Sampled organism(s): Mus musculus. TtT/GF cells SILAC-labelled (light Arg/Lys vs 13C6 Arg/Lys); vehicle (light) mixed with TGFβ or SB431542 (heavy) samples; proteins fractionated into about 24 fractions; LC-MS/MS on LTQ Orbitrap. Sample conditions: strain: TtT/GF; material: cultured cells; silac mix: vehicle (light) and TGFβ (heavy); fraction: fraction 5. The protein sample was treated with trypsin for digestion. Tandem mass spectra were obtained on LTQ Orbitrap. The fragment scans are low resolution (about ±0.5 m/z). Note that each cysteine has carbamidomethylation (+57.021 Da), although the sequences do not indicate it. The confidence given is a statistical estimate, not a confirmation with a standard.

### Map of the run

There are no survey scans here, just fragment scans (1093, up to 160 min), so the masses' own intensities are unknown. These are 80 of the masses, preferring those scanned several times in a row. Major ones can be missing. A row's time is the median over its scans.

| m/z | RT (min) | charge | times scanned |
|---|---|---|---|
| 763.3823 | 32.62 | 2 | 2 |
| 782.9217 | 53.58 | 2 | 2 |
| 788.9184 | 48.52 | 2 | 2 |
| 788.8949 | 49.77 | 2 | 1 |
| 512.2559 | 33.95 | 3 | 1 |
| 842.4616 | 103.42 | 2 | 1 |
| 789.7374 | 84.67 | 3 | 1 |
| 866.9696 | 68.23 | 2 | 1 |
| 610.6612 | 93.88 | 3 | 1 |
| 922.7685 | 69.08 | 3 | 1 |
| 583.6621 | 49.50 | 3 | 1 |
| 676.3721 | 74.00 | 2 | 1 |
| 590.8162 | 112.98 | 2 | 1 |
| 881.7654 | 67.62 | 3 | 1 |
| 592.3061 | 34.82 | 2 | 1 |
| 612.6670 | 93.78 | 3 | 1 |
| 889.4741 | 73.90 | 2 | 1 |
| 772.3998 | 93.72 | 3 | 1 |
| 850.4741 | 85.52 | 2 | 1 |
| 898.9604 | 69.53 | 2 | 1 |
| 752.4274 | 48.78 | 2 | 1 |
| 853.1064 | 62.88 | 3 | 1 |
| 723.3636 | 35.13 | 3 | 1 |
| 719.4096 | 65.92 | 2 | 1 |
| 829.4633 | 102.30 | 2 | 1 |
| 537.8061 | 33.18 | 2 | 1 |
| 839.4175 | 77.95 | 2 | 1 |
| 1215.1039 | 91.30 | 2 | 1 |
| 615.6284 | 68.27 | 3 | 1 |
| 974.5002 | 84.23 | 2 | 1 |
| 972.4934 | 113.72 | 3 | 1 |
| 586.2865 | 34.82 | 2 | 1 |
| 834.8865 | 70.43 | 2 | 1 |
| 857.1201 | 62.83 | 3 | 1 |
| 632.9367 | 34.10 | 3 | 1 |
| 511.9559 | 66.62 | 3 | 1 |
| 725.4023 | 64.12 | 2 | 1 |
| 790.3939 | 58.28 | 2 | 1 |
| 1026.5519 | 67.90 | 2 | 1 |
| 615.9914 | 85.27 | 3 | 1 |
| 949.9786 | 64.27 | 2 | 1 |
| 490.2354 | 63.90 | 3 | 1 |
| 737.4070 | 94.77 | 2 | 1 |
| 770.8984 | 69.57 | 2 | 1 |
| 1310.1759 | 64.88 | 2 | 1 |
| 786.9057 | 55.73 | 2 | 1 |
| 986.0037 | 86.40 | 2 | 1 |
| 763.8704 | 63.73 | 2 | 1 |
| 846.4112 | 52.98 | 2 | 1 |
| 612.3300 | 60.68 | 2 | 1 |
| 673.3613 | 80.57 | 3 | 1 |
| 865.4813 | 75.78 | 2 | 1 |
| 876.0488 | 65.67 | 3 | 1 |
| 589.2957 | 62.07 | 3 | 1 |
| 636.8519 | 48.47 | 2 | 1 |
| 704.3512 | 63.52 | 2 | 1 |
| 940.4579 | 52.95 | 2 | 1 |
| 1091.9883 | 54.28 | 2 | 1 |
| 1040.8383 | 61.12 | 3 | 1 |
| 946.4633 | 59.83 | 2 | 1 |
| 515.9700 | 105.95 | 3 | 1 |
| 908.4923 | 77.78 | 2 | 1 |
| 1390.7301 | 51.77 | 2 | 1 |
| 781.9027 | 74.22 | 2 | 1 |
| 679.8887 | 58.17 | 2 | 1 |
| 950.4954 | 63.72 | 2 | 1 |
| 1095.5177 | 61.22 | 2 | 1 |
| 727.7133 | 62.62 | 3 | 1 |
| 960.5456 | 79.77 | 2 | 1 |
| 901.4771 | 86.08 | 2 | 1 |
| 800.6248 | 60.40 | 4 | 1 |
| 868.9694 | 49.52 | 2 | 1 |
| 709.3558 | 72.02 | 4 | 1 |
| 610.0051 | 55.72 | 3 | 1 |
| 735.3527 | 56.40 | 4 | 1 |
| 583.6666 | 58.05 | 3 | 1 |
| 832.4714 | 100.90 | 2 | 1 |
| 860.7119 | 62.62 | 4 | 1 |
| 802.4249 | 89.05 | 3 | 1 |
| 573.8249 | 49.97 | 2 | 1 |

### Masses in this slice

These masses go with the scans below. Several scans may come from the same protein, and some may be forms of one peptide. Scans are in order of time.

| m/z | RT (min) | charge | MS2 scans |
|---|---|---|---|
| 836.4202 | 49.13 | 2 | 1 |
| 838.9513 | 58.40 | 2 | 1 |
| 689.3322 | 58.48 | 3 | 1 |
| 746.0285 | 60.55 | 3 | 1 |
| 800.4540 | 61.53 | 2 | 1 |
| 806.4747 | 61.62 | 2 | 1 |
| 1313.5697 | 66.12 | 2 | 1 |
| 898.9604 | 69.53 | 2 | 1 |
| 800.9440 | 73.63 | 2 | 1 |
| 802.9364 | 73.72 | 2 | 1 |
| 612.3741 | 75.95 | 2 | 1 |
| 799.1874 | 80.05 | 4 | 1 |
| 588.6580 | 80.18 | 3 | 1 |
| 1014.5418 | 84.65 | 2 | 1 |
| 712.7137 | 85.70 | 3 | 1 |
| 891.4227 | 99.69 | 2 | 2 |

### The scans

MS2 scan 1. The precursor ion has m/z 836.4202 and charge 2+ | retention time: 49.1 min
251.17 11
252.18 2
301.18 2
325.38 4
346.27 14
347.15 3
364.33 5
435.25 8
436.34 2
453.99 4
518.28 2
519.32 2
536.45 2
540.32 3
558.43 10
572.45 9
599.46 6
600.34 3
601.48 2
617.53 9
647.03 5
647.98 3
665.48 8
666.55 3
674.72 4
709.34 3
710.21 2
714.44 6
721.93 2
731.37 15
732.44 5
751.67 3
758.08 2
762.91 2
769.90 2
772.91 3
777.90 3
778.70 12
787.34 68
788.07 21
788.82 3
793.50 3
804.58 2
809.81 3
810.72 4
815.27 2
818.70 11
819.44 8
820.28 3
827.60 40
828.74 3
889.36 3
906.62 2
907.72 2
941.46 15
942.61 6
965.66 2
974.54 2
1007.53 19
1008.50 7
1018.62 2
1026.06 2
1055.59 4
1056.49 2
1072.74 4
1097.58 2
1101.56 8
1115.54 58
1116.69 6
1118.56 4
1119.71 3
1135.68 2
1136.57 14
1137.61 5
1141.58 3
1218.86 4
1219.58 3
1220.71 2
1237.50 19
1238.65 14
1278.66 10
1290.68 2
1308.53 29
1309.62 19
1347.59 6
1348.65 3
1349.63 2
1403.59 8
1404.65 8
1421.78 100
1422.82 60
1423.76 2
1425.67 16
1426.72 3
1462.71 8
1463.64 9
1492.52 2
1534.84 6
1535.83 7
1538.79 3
Matches:
1) HIIATEYLNYEDGK[Label:13C(6)], 0.99
Identified fragments: 251.17 b2 | 325.38 y3 | 346.27 b3-H2O | 364.33 b3 | 435.25 b4 | 518.28 b5-H2O | 536.45 b5 | 599.46 y5-H2O | 617.53 y5 | 665.48 b6 | 666.55 b6 M+1 | 731.37 y6 | 732.44 y6 M+1 | 827.60 parent-H2O++ | 941.46 b8 | 942.61 b8 M+1 | 1007.53 y8 | 1008.50 y8 M+1 | 1055.59 b9 | 1056.49 b9 M+1 | 1118.56 y9-H2O | 1119.71 y9-H2O M+1 | 1136.57 y9 | 1137.61 y9 M+1 | 1219.58 y10-H2O | 1237.50 y10 | 1238.65 y10 M+1 | 1290.68 y11-H2O | 1308.53 y11 | 1309.62 y11 M+1 | 1347.59 b11 | 1348.65 b11 M+1 | 1403.59 y12-H2O | 1404.65 y12-H2O M+1 | 1421.78 y12 | 1422.82 y12 M+1 | 1462.71 b12 | 1463.64 b12 M+1 | 1534.84 y13

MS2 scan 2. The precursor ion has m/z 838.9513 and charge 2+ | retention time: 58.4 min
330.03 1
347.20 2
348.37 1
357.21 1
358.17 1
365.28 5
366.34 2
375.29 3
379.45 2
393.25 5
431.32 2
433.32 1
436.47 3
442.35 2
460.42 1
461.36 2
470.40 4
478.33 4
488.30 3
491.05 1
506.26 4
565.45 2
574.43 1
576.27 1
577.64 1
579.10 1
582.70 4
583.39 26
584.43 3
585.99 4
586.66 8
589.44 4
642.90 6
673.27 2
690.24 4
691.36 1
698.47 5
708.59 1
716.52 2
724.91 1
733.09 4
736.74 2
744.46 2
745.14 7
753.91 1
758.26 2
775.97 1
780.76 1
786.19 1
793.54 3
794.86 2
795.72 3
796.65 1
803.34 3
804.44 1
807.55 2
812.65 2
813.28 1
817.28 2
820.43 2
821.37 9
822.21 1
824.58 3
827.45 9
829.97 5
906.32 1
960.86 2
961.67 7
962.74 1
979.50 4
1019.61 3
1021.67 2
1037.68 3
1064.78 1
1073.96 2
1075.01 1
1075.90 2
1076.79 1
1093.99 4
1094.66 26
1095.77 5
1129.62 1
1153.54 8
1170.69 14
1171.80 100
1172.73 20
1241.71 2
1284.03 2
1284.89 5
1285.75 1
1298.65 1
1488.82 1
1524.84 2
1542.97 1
Matches:
1) STGFIPIK[Label:13C(6)]EDFGPEK[Label:13C(6)], 0.99
Identified fragments: 365.28 a4 | 375.29 b4-H2O | 379.45 y3 | 393.25 b4 | 436.47 y4 | 478.33 a5 | 488.30 b5-H2O | 506.26 b5 | 583.39 y5 | 584.43 y5 M+1 | 586.66 y10++ | 642.90 y11++ | 716.52 b7 | 745.14 y13++ | 795.72 y14++ | 827.45 y7 | 979.50 b9 | 1094.66 b10 | 1095.77 b10 M+1 | 1171.80 y10 | 1172.73 y10 M+1 | 1241.71 b11 | 1284.89 y11 | 1285.75 y11 M+1 | 1524.84 b14

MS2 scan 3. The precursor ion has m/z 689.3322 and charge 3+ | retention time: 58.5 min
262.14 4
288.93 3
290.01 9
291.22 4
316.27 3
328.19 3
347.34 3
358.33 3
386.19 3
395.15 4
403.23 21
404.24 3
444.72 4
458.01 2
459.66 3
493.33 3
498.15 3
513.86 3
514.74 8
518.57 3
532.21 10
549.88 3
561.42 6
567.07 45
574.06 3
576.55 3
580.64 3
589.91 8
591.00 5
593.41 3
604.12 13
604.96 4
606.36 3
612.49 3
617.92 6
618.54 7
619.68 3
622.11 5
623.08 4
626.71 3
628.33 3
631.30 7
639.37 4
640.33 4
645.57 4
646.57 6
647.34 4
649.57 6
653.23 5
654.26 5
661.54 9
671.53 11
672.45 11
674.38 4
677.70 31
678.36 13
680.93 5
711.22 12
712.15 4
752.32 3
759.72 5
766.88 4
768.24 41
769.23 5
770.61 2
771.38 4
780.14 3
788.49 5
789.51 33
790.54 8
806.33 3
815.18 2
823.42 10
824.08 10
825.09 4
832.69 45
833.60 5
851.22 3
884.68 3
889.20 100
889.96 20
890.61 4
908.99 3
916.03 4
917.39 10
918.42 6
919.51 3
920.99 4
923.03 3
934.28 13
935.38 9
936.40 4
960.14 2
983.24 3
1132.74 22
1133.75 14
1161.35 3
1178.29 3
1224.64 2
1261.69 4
Matches:
1) CELENCQPFVVETLHGK[Label:13C(6)], 0.99
Identified fragments: 262.14 a2 | 290.01 b2 | 347.34 y3 | 403.23 b3 | 404.24 b3 M+1 | 532.21 b4 | 561.42 y5 | 567.07 y10++ | 672.45 y6-H2O | 711.22 y12++ | 768.24 y13++ | 789.51 y7 | 790.54 y7 M+1 | 806.33 b6 | 823.42 y14-H2O++ | 832.69 y14++ | 889.20 y15++ | 917.39 b7-NH3 | 918.42 b7-NH3 M+1 | 934.28 b7 | 935.38 b7 M+1 | 1132.74 y10 | 1133.75 y10 M+1

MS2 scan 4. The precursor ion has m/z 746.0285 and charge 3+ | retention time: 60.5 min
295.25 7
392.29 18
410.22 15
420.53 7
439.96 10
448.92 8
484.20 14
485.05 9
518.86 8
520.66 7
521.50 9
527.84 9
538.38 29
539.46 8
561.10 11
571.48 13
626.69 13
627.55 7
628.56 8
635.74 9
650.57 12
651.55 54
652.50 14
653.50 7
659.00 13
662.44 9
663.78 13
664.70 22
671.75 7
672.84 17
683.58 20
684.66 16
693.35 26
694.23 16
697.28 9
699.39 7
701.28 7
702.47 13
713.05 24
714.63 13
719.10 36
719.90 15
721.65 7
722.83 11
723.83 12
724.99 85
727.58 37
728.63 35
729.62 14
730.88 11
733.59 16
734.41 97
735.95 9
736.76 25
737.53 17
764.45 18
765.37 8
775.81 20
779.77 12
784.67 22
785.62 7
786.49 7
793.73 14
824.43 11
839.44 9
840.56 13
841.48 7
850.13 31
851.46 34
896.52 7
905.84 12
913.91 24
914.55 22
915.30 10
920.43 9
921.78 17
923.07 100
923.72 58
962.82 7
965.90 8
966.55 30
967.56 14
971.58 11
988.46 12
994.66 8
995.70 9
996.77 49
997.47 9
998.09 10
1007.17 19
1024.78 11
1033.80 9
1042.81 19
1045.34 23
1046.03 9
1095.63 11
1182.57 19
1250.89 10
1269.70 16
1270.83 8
Matches:
1) M[Oxidation]PFPVNHGASSEDSLLQDAAK[Label:13C(6)], 0.99
Identified fragments: 295.25 y3 | 392.29 b3 or y4-H2O | 410.22 y4 | 420.53 b7++ | 448.92 b8++ | 518.86 b10-H2O++ | 527.84 b10++ | 538.38 y5 | 539.46 y5 M+1 | 571.48 b11++ | 635.74 b12++ or y12++ | 651.55 y6 | 652.50 y6 M+1 | 693.35 b13++ | 699.39 y14++ | 702.47 b6 | 764.45 y7 | 765.37 y7 M+1 | 793.73 b15++ | 839.44 b7 | 850.13 b16++ | 851.46 y8 | 896.52 b8 | 913.91 b17++ or y18-H2O++ | 923.07 y18++ | 966.55 y9 | 971.58 b18++ | 996.77 y19++ | 1007.17 b19++ | 1042.81 b20++ | 1045.34 y20++ | 1095.63 y10 | 1182.57 y11 | 1269.70 y12 | 1270.83 y12 M+1

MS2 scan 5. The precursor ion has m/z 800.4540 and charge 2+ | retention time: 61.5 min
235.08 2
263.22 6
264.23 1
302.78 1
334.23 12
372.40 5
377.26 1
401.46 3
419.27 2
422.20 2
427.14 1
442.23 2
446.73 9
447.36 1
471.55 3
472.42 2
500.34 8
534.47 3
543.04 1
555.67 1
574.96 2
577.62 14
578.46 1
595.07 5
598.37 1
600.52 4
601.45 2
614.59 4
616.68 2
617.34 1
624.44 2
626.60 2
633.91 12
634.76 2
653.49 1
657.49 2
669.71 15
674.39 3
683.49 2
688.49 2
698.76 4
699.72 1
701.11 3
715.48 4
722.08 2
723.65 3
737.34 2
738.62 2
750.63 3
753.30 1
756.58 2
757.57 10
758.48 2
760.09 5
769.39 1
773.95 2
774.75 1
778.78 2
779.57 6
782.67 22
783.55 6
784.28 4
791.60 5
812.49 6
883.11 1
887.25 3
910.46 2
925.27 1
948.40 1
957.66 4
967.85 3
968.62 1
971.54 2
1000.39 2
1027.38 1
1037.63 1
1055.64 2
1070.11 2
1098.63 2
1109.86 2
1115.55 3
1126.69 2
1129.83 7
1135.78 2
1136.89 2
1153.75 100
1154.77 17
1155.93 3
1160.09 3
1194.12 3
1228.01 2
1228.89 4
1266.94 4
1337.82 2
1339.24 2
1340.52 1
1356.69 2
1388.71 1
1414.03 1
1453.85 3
Matches:
1) VYALPEDLVEVKPK, 0.99
Identified fragments: 263.22 b2 | 334.23 b3 | 372.40 y3 | 471.55 y4 | 577.62 y10++ | 600.52 y5 | 601.45 y5 M+1 | 633.91 y11++ | 669.71 y12++ | 791.60 parent-H2O++ | 1129.83 b10 | 1153.75 y10 | 1154.77 y10 M+1 | 1228.89 b11 | 1266.94 y11 | 1453.85 b13

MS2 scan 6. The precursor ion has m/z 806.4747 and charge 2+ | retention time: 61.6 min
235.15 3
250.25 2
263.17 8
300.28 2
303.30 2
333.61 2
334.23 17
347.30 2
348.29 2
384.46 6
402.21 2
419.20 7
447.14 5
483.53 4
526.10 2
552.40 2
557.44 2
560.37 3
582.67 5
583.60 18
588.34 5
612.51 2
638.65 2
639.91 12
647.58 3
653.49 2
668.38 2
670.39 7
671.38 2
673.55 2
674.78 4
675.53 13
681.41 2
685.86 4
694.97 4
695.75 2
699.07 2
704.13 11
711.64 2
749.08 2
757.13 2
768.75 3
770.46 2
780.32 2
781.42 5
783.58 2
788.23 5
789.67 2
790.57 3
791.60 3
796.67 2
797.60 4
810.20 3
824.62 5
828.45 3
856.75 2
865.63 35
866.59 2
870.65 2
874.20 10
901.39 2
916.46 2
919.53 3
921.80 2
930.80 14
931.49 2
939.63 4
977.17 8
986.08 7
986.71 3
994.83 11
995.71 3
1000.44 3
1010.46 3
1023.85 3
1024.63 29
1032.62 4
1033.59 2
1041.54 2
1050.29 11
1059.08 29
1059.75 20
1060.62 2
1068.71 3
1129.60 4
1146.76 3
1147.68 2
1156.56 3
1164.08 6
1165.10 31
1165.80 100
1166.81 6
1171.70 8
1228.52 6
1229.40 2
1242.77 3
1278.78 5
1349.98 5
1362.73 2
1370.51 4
Compared with scan 5, the neutral mass is about 12.04 Da heavier. Shared peaks include that scan's b2, b3 and b10. Shifted by that mass, divided by the ion's charge: that scan's y3 to 384.46, y4 to 483.53, y5 to 612.51, y10 to 1165.80, y10++ to 583.60.
Matches:
1) VYALPEDLVEVK[Label:13C(6)]PK[Label:13C(6)], 0.99
Identified fragments: 235.15 a2 | 250.25 y2 | 263.17 b2 | 334.23 b3 | 384.46 y3 | 483.53 y4 | 583.60 y10++ | 612.51 y5 | 639.91 y11++ | 675.53 y12++ | 711.64 y6 | 824.62 y7 | 901.39 b8 | 939.63 y8 | 1000.44 b9 | 1068.71 y9 | 1129.60 b10 | 1165.80 y10 | 1166.81 y10 M+1 | 1278.78 y11 | 1349.98 y12 | 1362.73 b12

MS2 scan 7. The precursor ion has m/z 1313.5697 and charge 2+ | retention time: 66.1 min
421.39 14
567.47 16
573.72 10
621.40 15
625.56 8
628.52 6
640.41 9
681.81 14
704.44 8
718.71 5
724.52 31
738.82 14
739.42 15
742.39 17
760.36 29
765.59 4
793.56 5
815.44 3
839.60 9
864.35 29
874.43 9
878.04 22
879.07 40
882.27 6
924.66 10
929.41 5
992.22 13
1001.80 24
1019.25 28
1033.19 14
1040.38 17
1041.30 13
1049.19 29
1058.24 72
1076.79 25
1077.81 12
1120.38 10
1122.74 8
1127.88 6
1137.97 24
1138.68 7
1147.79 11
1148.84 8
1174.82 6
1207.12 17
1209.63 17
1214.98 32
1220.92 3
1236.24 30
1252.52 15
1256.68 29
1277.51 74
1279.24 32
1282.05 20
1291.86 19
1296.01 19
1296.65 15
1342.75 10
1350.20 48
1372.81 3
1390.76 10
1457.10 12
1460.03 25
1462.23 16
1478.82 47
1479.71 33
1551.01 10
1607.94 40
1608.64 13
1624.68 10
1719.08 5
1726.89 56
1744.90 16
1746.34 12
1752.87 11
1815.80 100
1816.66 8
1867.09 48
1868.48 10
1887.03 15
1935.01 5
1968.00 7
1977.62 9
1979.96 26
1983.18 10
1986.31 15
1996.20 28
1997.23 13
Matches:
1) FGFCPMAAHEEICTTNEGVMYR[Label:13C(6)], 0.99
Identified fragments: 742.39 y6-H2O | 760.36 y6 | 793.56 b7-H2O | 864.35 b8-H2O | 874.43 y7 | 882.27 b8 | 1019.25 b9 | 1058.24 y18++ | 1076.79 y9 or b19++ | 1137.97 y19++ | 1277.51 b11 | 1372.81 b12-H2O | 1390.76 b12 | 1478.82 y12 | 1479.71 y12 M+1 | 1607.94 y13 | 1744.90 y14 | 1752.87 b15 | 1815.80 y15 | 1816.66 y15 M+1 | 1867.09 b16 | 1887.03 y16 | 1968.00 a17

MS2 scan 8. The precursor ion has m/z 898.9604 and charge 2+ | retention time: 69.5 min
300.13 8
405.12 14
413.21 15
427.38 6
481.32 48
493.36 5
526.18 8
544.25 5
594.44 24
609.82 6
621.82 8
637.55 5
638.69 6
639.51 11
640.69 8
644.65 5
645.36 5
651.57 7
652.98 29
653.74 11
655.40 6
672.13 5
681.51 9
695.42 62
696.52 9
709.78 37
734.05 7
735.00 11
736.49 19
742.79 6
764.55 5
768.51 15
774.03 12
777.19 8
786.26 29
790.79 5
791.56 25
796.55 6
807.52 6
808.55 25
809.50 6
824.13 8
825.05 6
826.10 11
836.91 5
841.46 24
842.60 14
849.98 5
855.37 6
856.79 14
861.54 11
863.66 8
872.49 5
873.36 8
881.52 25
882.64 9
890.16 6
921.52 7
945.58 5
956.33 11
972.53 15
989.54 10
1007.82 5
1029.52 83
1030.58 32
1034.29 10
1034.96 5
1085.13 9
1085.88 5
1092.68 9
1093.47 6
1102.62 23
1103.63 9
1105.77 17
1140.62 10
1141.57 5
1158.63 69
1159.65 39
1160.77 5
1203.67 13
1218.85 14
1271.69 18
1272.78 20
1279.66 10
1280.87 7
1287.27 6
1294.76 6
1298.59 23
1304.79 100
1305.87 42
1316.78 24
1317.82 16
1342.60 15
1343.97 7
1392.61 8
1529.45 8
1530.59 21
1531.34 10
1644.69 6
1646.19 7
Matches:
1) IIVEAIEGMCYLHDK[Label:13C(6)], 0.99
Identified fragments: 405.12 y3 | 427.38 a4 | 639.51 b6 | 672.13 y11++ | 681.51 y5 | 736.49 y12++ | 768.51 b7 | 786.26 y13++ | 807.52 b8-H2O | 841.46 y6 | 842.60 y6 M+1 | 890.16 parent-H2O++ | 972.53 y7 | 1029.52 y8 | 1030.58 y8 M+1 | 1140.62 y9-H2O | 1158.63 y9 | 1159.65 y9 M+1 | 1271.69 y10 | 1279.66 b11 | 1342.60 y11 | 1392.61 b12 | 1644.69 b14

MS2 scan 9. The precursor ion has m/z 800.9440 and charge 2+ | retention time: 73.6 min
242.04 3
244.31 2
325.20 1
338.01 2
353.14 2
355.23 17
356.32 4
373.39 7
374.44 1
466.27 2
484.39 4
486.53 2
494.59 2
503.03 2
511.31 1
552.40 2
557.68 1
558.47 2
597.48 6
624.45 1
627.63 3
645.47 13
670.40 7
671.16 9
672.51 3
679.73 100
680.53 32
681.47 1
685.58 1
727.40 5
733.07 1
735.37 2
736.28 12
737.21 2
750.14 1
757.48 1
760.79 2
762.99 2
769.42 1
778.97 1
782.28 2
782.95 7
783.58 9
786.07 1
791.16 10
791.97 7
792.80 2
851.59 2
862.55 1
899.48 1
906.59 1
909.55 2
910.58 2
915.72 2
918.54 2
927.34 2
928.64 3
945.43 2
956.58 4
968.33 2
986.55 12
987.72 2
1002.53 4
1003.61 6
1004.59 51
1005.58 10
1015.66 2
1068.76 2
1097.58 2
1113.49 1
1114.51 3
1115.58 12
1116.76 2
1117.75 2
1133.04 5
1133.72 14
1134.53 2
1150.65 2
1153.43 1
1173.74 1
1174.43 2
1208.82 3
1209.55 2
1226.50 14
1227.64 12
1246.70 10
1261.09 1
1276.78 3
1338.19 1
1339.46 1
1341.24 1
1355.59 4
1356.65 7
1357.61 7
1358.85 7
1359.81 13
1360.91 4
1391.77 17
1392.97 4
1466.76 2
Matches:
1) LQLLEPFDK[Label:13C(6)]WDGK[Label:13C(6)], 0.99
Identified fragments: 355.23 b3 | 356.32 b3 M+1 | 597.48 b5 | 645.47 y5 | 928.64 a8 | 956.58 b8 | 986.55 y8-H2O | 987.72 y8-H2O M+1 | 1004.59 y8 | 1005.58 y8 M+1 | 1115.58 y9-H2O | 1116.76 y9-H2O M+1 | 1133.72 y9 | 1134.53 y9 M+1 | 1246.70 y10 | 1276.78 b10 | 1359.81 y11 | 1360.91 y11 M+1 | 1391.77 b11 | 1392.97 b11 M+1

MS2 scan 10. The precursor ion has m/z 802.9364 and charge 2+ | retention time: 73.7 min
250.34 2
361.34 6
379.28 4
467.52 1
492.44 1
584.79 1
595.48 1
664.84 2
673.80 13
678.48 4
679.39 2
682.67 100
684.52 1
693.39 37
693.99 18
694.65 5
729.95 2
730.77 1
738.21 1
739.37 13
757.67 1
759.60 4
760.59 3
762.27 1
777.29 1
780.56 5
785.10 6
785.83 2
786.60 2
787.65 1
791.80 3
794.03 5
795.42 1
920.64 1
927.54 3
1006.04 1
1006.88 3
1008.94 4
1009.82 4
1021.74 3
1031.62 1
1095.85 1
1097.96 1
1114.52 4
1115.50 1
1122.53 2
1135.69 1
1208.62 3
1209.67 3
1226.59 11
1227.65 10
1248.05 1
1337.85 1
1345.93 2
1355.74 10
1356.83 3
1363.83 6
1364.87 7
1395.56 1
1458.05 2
Matches:
1) GALPSGTTIEWLEPK[Label:13C(6)], 0.99
Identified fragments: 361.34 y3-H2O | 379.28 y3 | 673.80 y12-H2O++ or y12-NH3++ | 678.48 y5 | 679.39 y5 M+1 | 682.67 y12++ | 729.95 y13-H2O++ | 739.37 y13++ | 780.56 b9-H2O | 794.03 parent-H2O++ | 927.54 b10 | 1021.74 y8 | 1208.62 b12-H2O | 1209.67 b12-H2O M+1 | 1226.59 b12 | 1227.65 b12 M+1 | 1355.74 b13 | 1356.83 b13 M+1 | 1363.83 y12

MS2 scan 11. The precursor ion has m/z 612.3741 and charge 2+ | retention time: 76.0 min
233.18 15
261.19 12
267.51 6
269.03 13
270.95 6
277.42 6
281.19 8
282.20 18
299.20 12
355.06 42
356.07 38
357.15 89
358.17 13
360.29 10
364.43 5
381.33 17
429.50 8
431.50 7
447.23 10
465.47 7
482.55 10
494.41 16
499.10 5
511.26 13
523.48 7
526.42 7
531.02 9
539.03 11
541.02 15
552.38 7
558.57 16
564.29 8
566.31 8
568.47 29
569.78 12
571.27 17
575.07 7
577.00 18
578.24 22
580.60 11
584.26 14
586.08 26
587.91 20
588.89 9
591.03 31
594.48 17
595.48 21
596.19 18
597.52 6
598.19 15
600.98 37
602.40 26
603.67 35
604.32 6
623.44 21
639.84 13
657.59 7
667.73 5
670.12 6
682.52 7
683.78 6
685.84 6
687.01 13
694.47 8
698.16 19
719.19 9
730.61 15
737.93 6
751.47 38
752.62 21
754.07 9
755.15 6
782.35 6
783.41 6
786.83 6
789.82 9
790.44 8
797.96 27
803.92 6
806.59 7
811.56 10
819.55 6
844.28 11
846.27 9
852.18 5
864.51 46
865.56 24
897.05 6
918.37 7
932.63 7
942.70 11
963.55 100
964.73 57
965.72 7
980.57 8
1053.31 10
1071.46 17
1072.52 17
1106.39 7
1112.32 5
Matches:
1) FIVLQELVEK[Label:13C(6)], 0.99
Identified fragments: 233.18 a2 | 261.19 b2 | 282.20 y2 | 360.29 b3 | 381.33 y3 | 482.55 y8++ | 494.41 y4 | 539.03 y9++ | 603.67 parent-H2O++ | 623.44 y5 | 751.47 y6 | 752.62 y6 M+1 | 864.51 y7 | 865.56 y7 M+1 | 942.70 b8 | 963.55 y8 | 964.73 y8 M+1

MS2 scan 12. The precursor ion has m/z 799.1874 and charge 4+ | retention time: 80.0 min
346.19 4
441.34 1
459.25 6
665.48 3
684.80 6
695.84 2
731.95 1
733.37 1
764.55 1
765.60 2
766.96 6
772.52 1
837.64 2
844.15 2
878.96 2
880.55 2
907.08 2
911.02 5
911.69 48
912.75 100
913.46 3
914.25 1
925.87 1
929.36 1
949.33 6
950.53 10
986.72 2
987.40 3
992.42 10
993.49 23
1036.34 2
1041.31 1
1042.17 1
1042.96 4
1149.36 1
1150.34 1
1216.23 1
Matches:
1) TDELPQLVTLPHPNLHGPEILDVPSTVQK[Label:13C(6)], 0.90
Identified fragments: 346.19 b3 | 459.25 b4 | 665.48 y6 | 764.55 y7 | 912.75 y25+++ | 950.53 y26+++ | 993.49 y27+++ | 1042.96 y19++

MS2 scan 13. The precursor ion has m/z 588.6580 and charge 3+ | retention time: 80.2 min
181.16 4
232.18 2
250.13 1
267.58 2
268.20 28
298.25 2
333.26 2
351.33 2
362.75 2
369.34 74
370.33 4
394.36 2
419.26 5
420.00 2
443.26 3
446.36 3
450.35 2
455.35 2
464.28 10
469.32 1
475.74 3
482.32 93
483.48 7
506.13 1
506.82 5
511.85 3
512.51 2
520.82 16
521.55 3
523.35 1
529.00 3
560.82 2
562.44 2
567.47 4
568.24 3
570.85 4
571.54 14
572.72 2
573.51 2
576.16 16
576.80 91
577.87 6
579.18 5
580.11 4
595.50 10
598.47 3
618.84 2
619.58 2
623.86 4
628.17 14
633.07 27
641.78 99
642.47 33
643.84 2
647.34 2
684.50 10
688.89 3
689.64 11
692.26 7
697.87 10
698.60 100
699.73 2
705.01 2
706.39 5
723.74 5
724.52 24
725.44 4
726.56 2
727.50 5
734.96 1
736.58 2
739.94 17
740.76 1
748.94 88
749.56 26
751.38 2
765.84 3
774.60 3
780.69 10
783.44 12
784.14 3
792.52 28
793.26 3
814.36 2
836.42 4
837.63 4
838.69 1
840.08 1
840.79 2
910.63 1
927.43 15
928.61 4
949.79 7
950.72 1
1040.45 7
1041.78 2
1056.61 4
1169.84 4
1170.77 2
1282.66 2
Matches:
1) GFGSDK[Label:13C(6)]ESILELITSR[Label:13C(6)], 0.99
Identified fragments: 181.16 y1 | 268.20 y2 | 351.33 y3-H2O | 362.75 y6++ | 369.34 y3 | 370.33 y3 M+1 | 455.35 b9-H2O++ | 464.28 b5 or b9++ | 482.32 y4 | 483.48 y4 M+1 | 520.82 b10++ or y14+++ | 595.50 y5 | 598.47 b6 | 633.07 b12-H2O++ | 641.78 b12++ | 689.64 b13-H2O++ | 698.60 b13++ | 724.52 y6 | 725.44 y6 M+1 | 727.50 b7 | 739.94 b14-H2O++ | 748.94 b14++ | 780.69 y14++ | 783.44 b15-H2O++ | 792.52 b15++ | 837.63 y7 | 838.69 y7 M+1 | 927.43 b9 | 928.61 b9 M+1

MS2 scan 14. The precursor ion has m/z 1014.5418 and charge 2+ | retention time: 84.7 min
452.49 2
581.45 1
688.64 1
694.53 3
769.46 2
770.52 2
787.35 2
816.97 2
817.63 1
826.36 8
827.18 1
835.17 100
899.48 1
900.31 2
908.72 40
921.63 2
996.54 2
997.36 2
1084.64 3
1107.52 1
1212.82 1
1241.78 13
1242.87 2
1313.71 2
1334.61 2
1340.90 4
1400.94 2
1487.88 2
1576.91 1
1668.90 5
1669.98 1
Matches:
1) VLFPGNSTQYNILEGLEK[Label:13C(6)], 0.99
Identified fragments: 581.45 y5 | 694.53 y6 | 826.36 y15-H2O++ or y15-NH3++ | 835.17 y15++ | 908.72 y16++ | 921.63 y8 | 1084.64 y9 | 1313.71 y11 | 1400.94 y12 | 1576.91 b14 | 1668.90 y15 | 1669.98 y15 M+1

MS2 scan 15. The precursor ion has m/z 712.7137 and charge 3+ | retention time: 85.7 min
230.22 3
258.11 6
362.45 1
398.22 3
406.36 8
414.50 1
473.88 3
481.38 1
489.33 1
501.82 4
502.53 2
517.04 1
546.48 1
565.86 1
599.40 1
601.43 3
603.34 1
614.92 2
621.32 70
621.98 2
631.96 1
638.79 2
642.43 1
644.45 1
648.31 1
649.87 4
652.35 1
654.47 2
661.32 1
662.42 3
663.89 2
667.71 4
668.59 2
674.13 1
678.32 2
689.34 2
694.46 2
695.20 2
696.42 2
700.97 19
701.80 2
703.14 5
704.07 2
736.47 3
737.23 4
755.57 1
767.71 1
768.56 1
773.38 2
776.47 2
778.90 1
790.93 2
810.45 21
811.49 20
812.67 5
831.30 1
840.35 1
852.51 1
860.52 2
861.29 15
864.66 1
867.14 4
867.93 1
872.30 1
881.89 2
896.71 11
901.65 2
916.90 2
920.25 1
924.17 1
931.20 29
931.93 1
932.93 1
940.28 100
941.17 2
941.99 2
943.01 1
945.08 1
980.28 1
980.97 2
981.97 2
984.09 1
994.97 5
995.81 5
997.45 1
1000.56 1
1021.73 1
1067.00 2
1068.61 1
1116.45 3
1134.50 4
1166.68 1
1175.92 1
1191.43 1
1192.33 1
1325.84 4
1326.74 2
Matches:
1) AWSATFDELIGK[Label:13C(6)]PIGEFSR[Label:13C(6)], 0.99
Identified fragments: 230.22 a2 | 258.11 b2 | 406.36 y7++ | 501.82 y9++ | 601.43 y5 | 621.32 y17-H2O+++ | 696.42 y6-H2O | 737.23 y13++ | 810.45 y14++ | 861.29 y15++ or b16++ | 896.71 y16++ | 931.20 y17-H2O++ | 940.28 y17++ | 1134.50 b10 | 1325.84 b12 | 1326.74 b12 M+1

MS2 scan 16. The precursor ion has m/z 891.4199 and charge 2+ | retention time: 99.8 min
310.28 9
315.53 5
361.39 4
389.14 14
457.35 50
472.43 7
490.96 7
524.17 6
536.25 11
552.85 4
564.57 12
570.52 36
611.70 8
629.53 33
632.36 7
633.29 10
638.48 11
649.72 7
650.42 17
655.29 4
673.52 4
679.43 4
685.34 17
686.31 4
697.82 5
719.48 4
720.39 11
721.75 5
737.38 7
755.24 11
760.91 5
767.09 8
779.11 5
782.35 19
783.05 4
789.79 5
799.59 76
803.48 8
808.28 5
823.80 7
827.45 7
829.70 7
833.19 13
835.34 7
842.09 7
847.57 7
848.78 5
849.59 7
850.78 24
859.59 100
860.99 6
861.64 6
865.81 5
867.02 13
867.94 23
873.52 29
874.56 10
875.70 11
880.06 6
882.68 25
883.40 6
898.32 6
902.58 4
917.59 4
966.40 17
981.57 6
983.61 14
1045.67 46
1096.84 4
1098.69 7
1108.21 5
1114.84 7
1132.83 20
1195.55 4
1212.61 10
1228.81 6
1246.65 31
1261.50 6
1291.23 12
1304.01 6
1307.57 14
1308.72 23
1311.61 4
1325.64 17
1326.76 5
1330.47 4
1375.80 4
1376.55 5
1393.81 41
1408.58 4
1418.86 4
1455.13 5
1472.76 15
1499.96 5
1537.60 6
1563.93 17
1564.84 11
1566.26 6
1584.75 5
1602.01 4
Matches: no reliable match

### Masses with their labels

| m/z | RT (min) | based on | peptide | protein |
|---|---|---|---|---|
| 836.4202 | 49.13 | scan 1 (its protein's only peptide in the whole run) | HIIATEYLNYEDGK[Label:13C(6)] | Mars1 (rests on one peptide) |
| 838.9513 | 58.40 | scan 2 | STGFIPIK[Label:13C(6)]EDFGPEK[Label:13C(6)] | Map1b |
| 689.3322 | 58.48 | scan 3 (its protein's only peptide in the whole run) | CELENCQPFVVETLHGK[Label:13C(6)] | Ppat (rests on one peptide) |
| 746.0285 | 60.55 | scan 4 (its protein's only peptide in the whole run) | M[Oxidation]PFPVNHGASSEDSLLQDAAK[Label:13C(6)] | Uchl1 (rests on one peptide) |
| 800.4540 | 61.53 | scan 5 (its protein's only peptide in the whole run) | VYALPEDLVEVKPK | Pls3 (rests on one peptide) |
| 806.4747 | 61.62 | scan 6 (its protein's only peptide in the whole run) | VYALPEDLVEVK[Label:13C(6)]PK[Label:13C(6)] | Pls3 (rests on one peptide) |
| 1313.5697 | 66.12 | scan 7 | FGFCPMAAHEEICTTNEGVMYR[Label:13C(6)] | Fn1 |
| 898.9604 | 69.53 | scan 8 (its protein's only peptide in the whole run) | IIVEAIEGMCYLHDK[Label:13C(6)] | Ripk1 (rests on one peptide) |
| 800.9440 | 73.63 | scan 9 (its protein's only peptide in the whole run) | LQLLEPFDK[Label:13C(6)]WDGK[Label:13C(6)] | Aco2 (rests on one peptide) |
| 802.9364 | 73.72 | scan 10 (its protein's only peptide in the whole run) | GALPSGTTIEWLEPK[Label:13C(6)] | Osbpl11 (rests on one peptide) |
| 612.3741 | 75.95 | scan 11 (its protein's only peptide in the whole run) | FIVLQELVEK[Label:13C(6)] | Utp15 (rests on one peptide) |
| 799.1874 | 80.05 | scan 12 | TDELPQLVTLPHPNLHGPEILDVPSTVQK[Label:13C(6)] | Fn1 |
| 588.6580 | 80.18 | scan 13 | GFGSDK[Label:13C(6)]ESILELITSR[Label:13C(6)] | Anxa6 |
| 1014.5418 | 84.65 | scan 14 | VLFPGNSTQYNILEGLEK[Label:13C(6)] | Map1b |
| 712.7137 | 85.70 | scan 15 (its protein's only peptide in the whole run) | AWSATFDELIGK[Label:13C(6)]PIGEFSR[Label:13C(6)] | Slc7a1 (rests on one peptide) |
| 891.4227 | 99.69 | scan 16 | unknown | - |

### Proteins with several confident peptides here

- Scans 2 and 14: 2 peptides of Microtubule-associated protein 1B (Map1b, P14873). These scans cover residues 487-504 and 1457-1471 of its 2464 residues.
- Scans 7 and 12: 2 peptides of Fibronectin (Fn1, P11276). These scans cover residues 458-479 and 2081-2109 of its 2477 residues.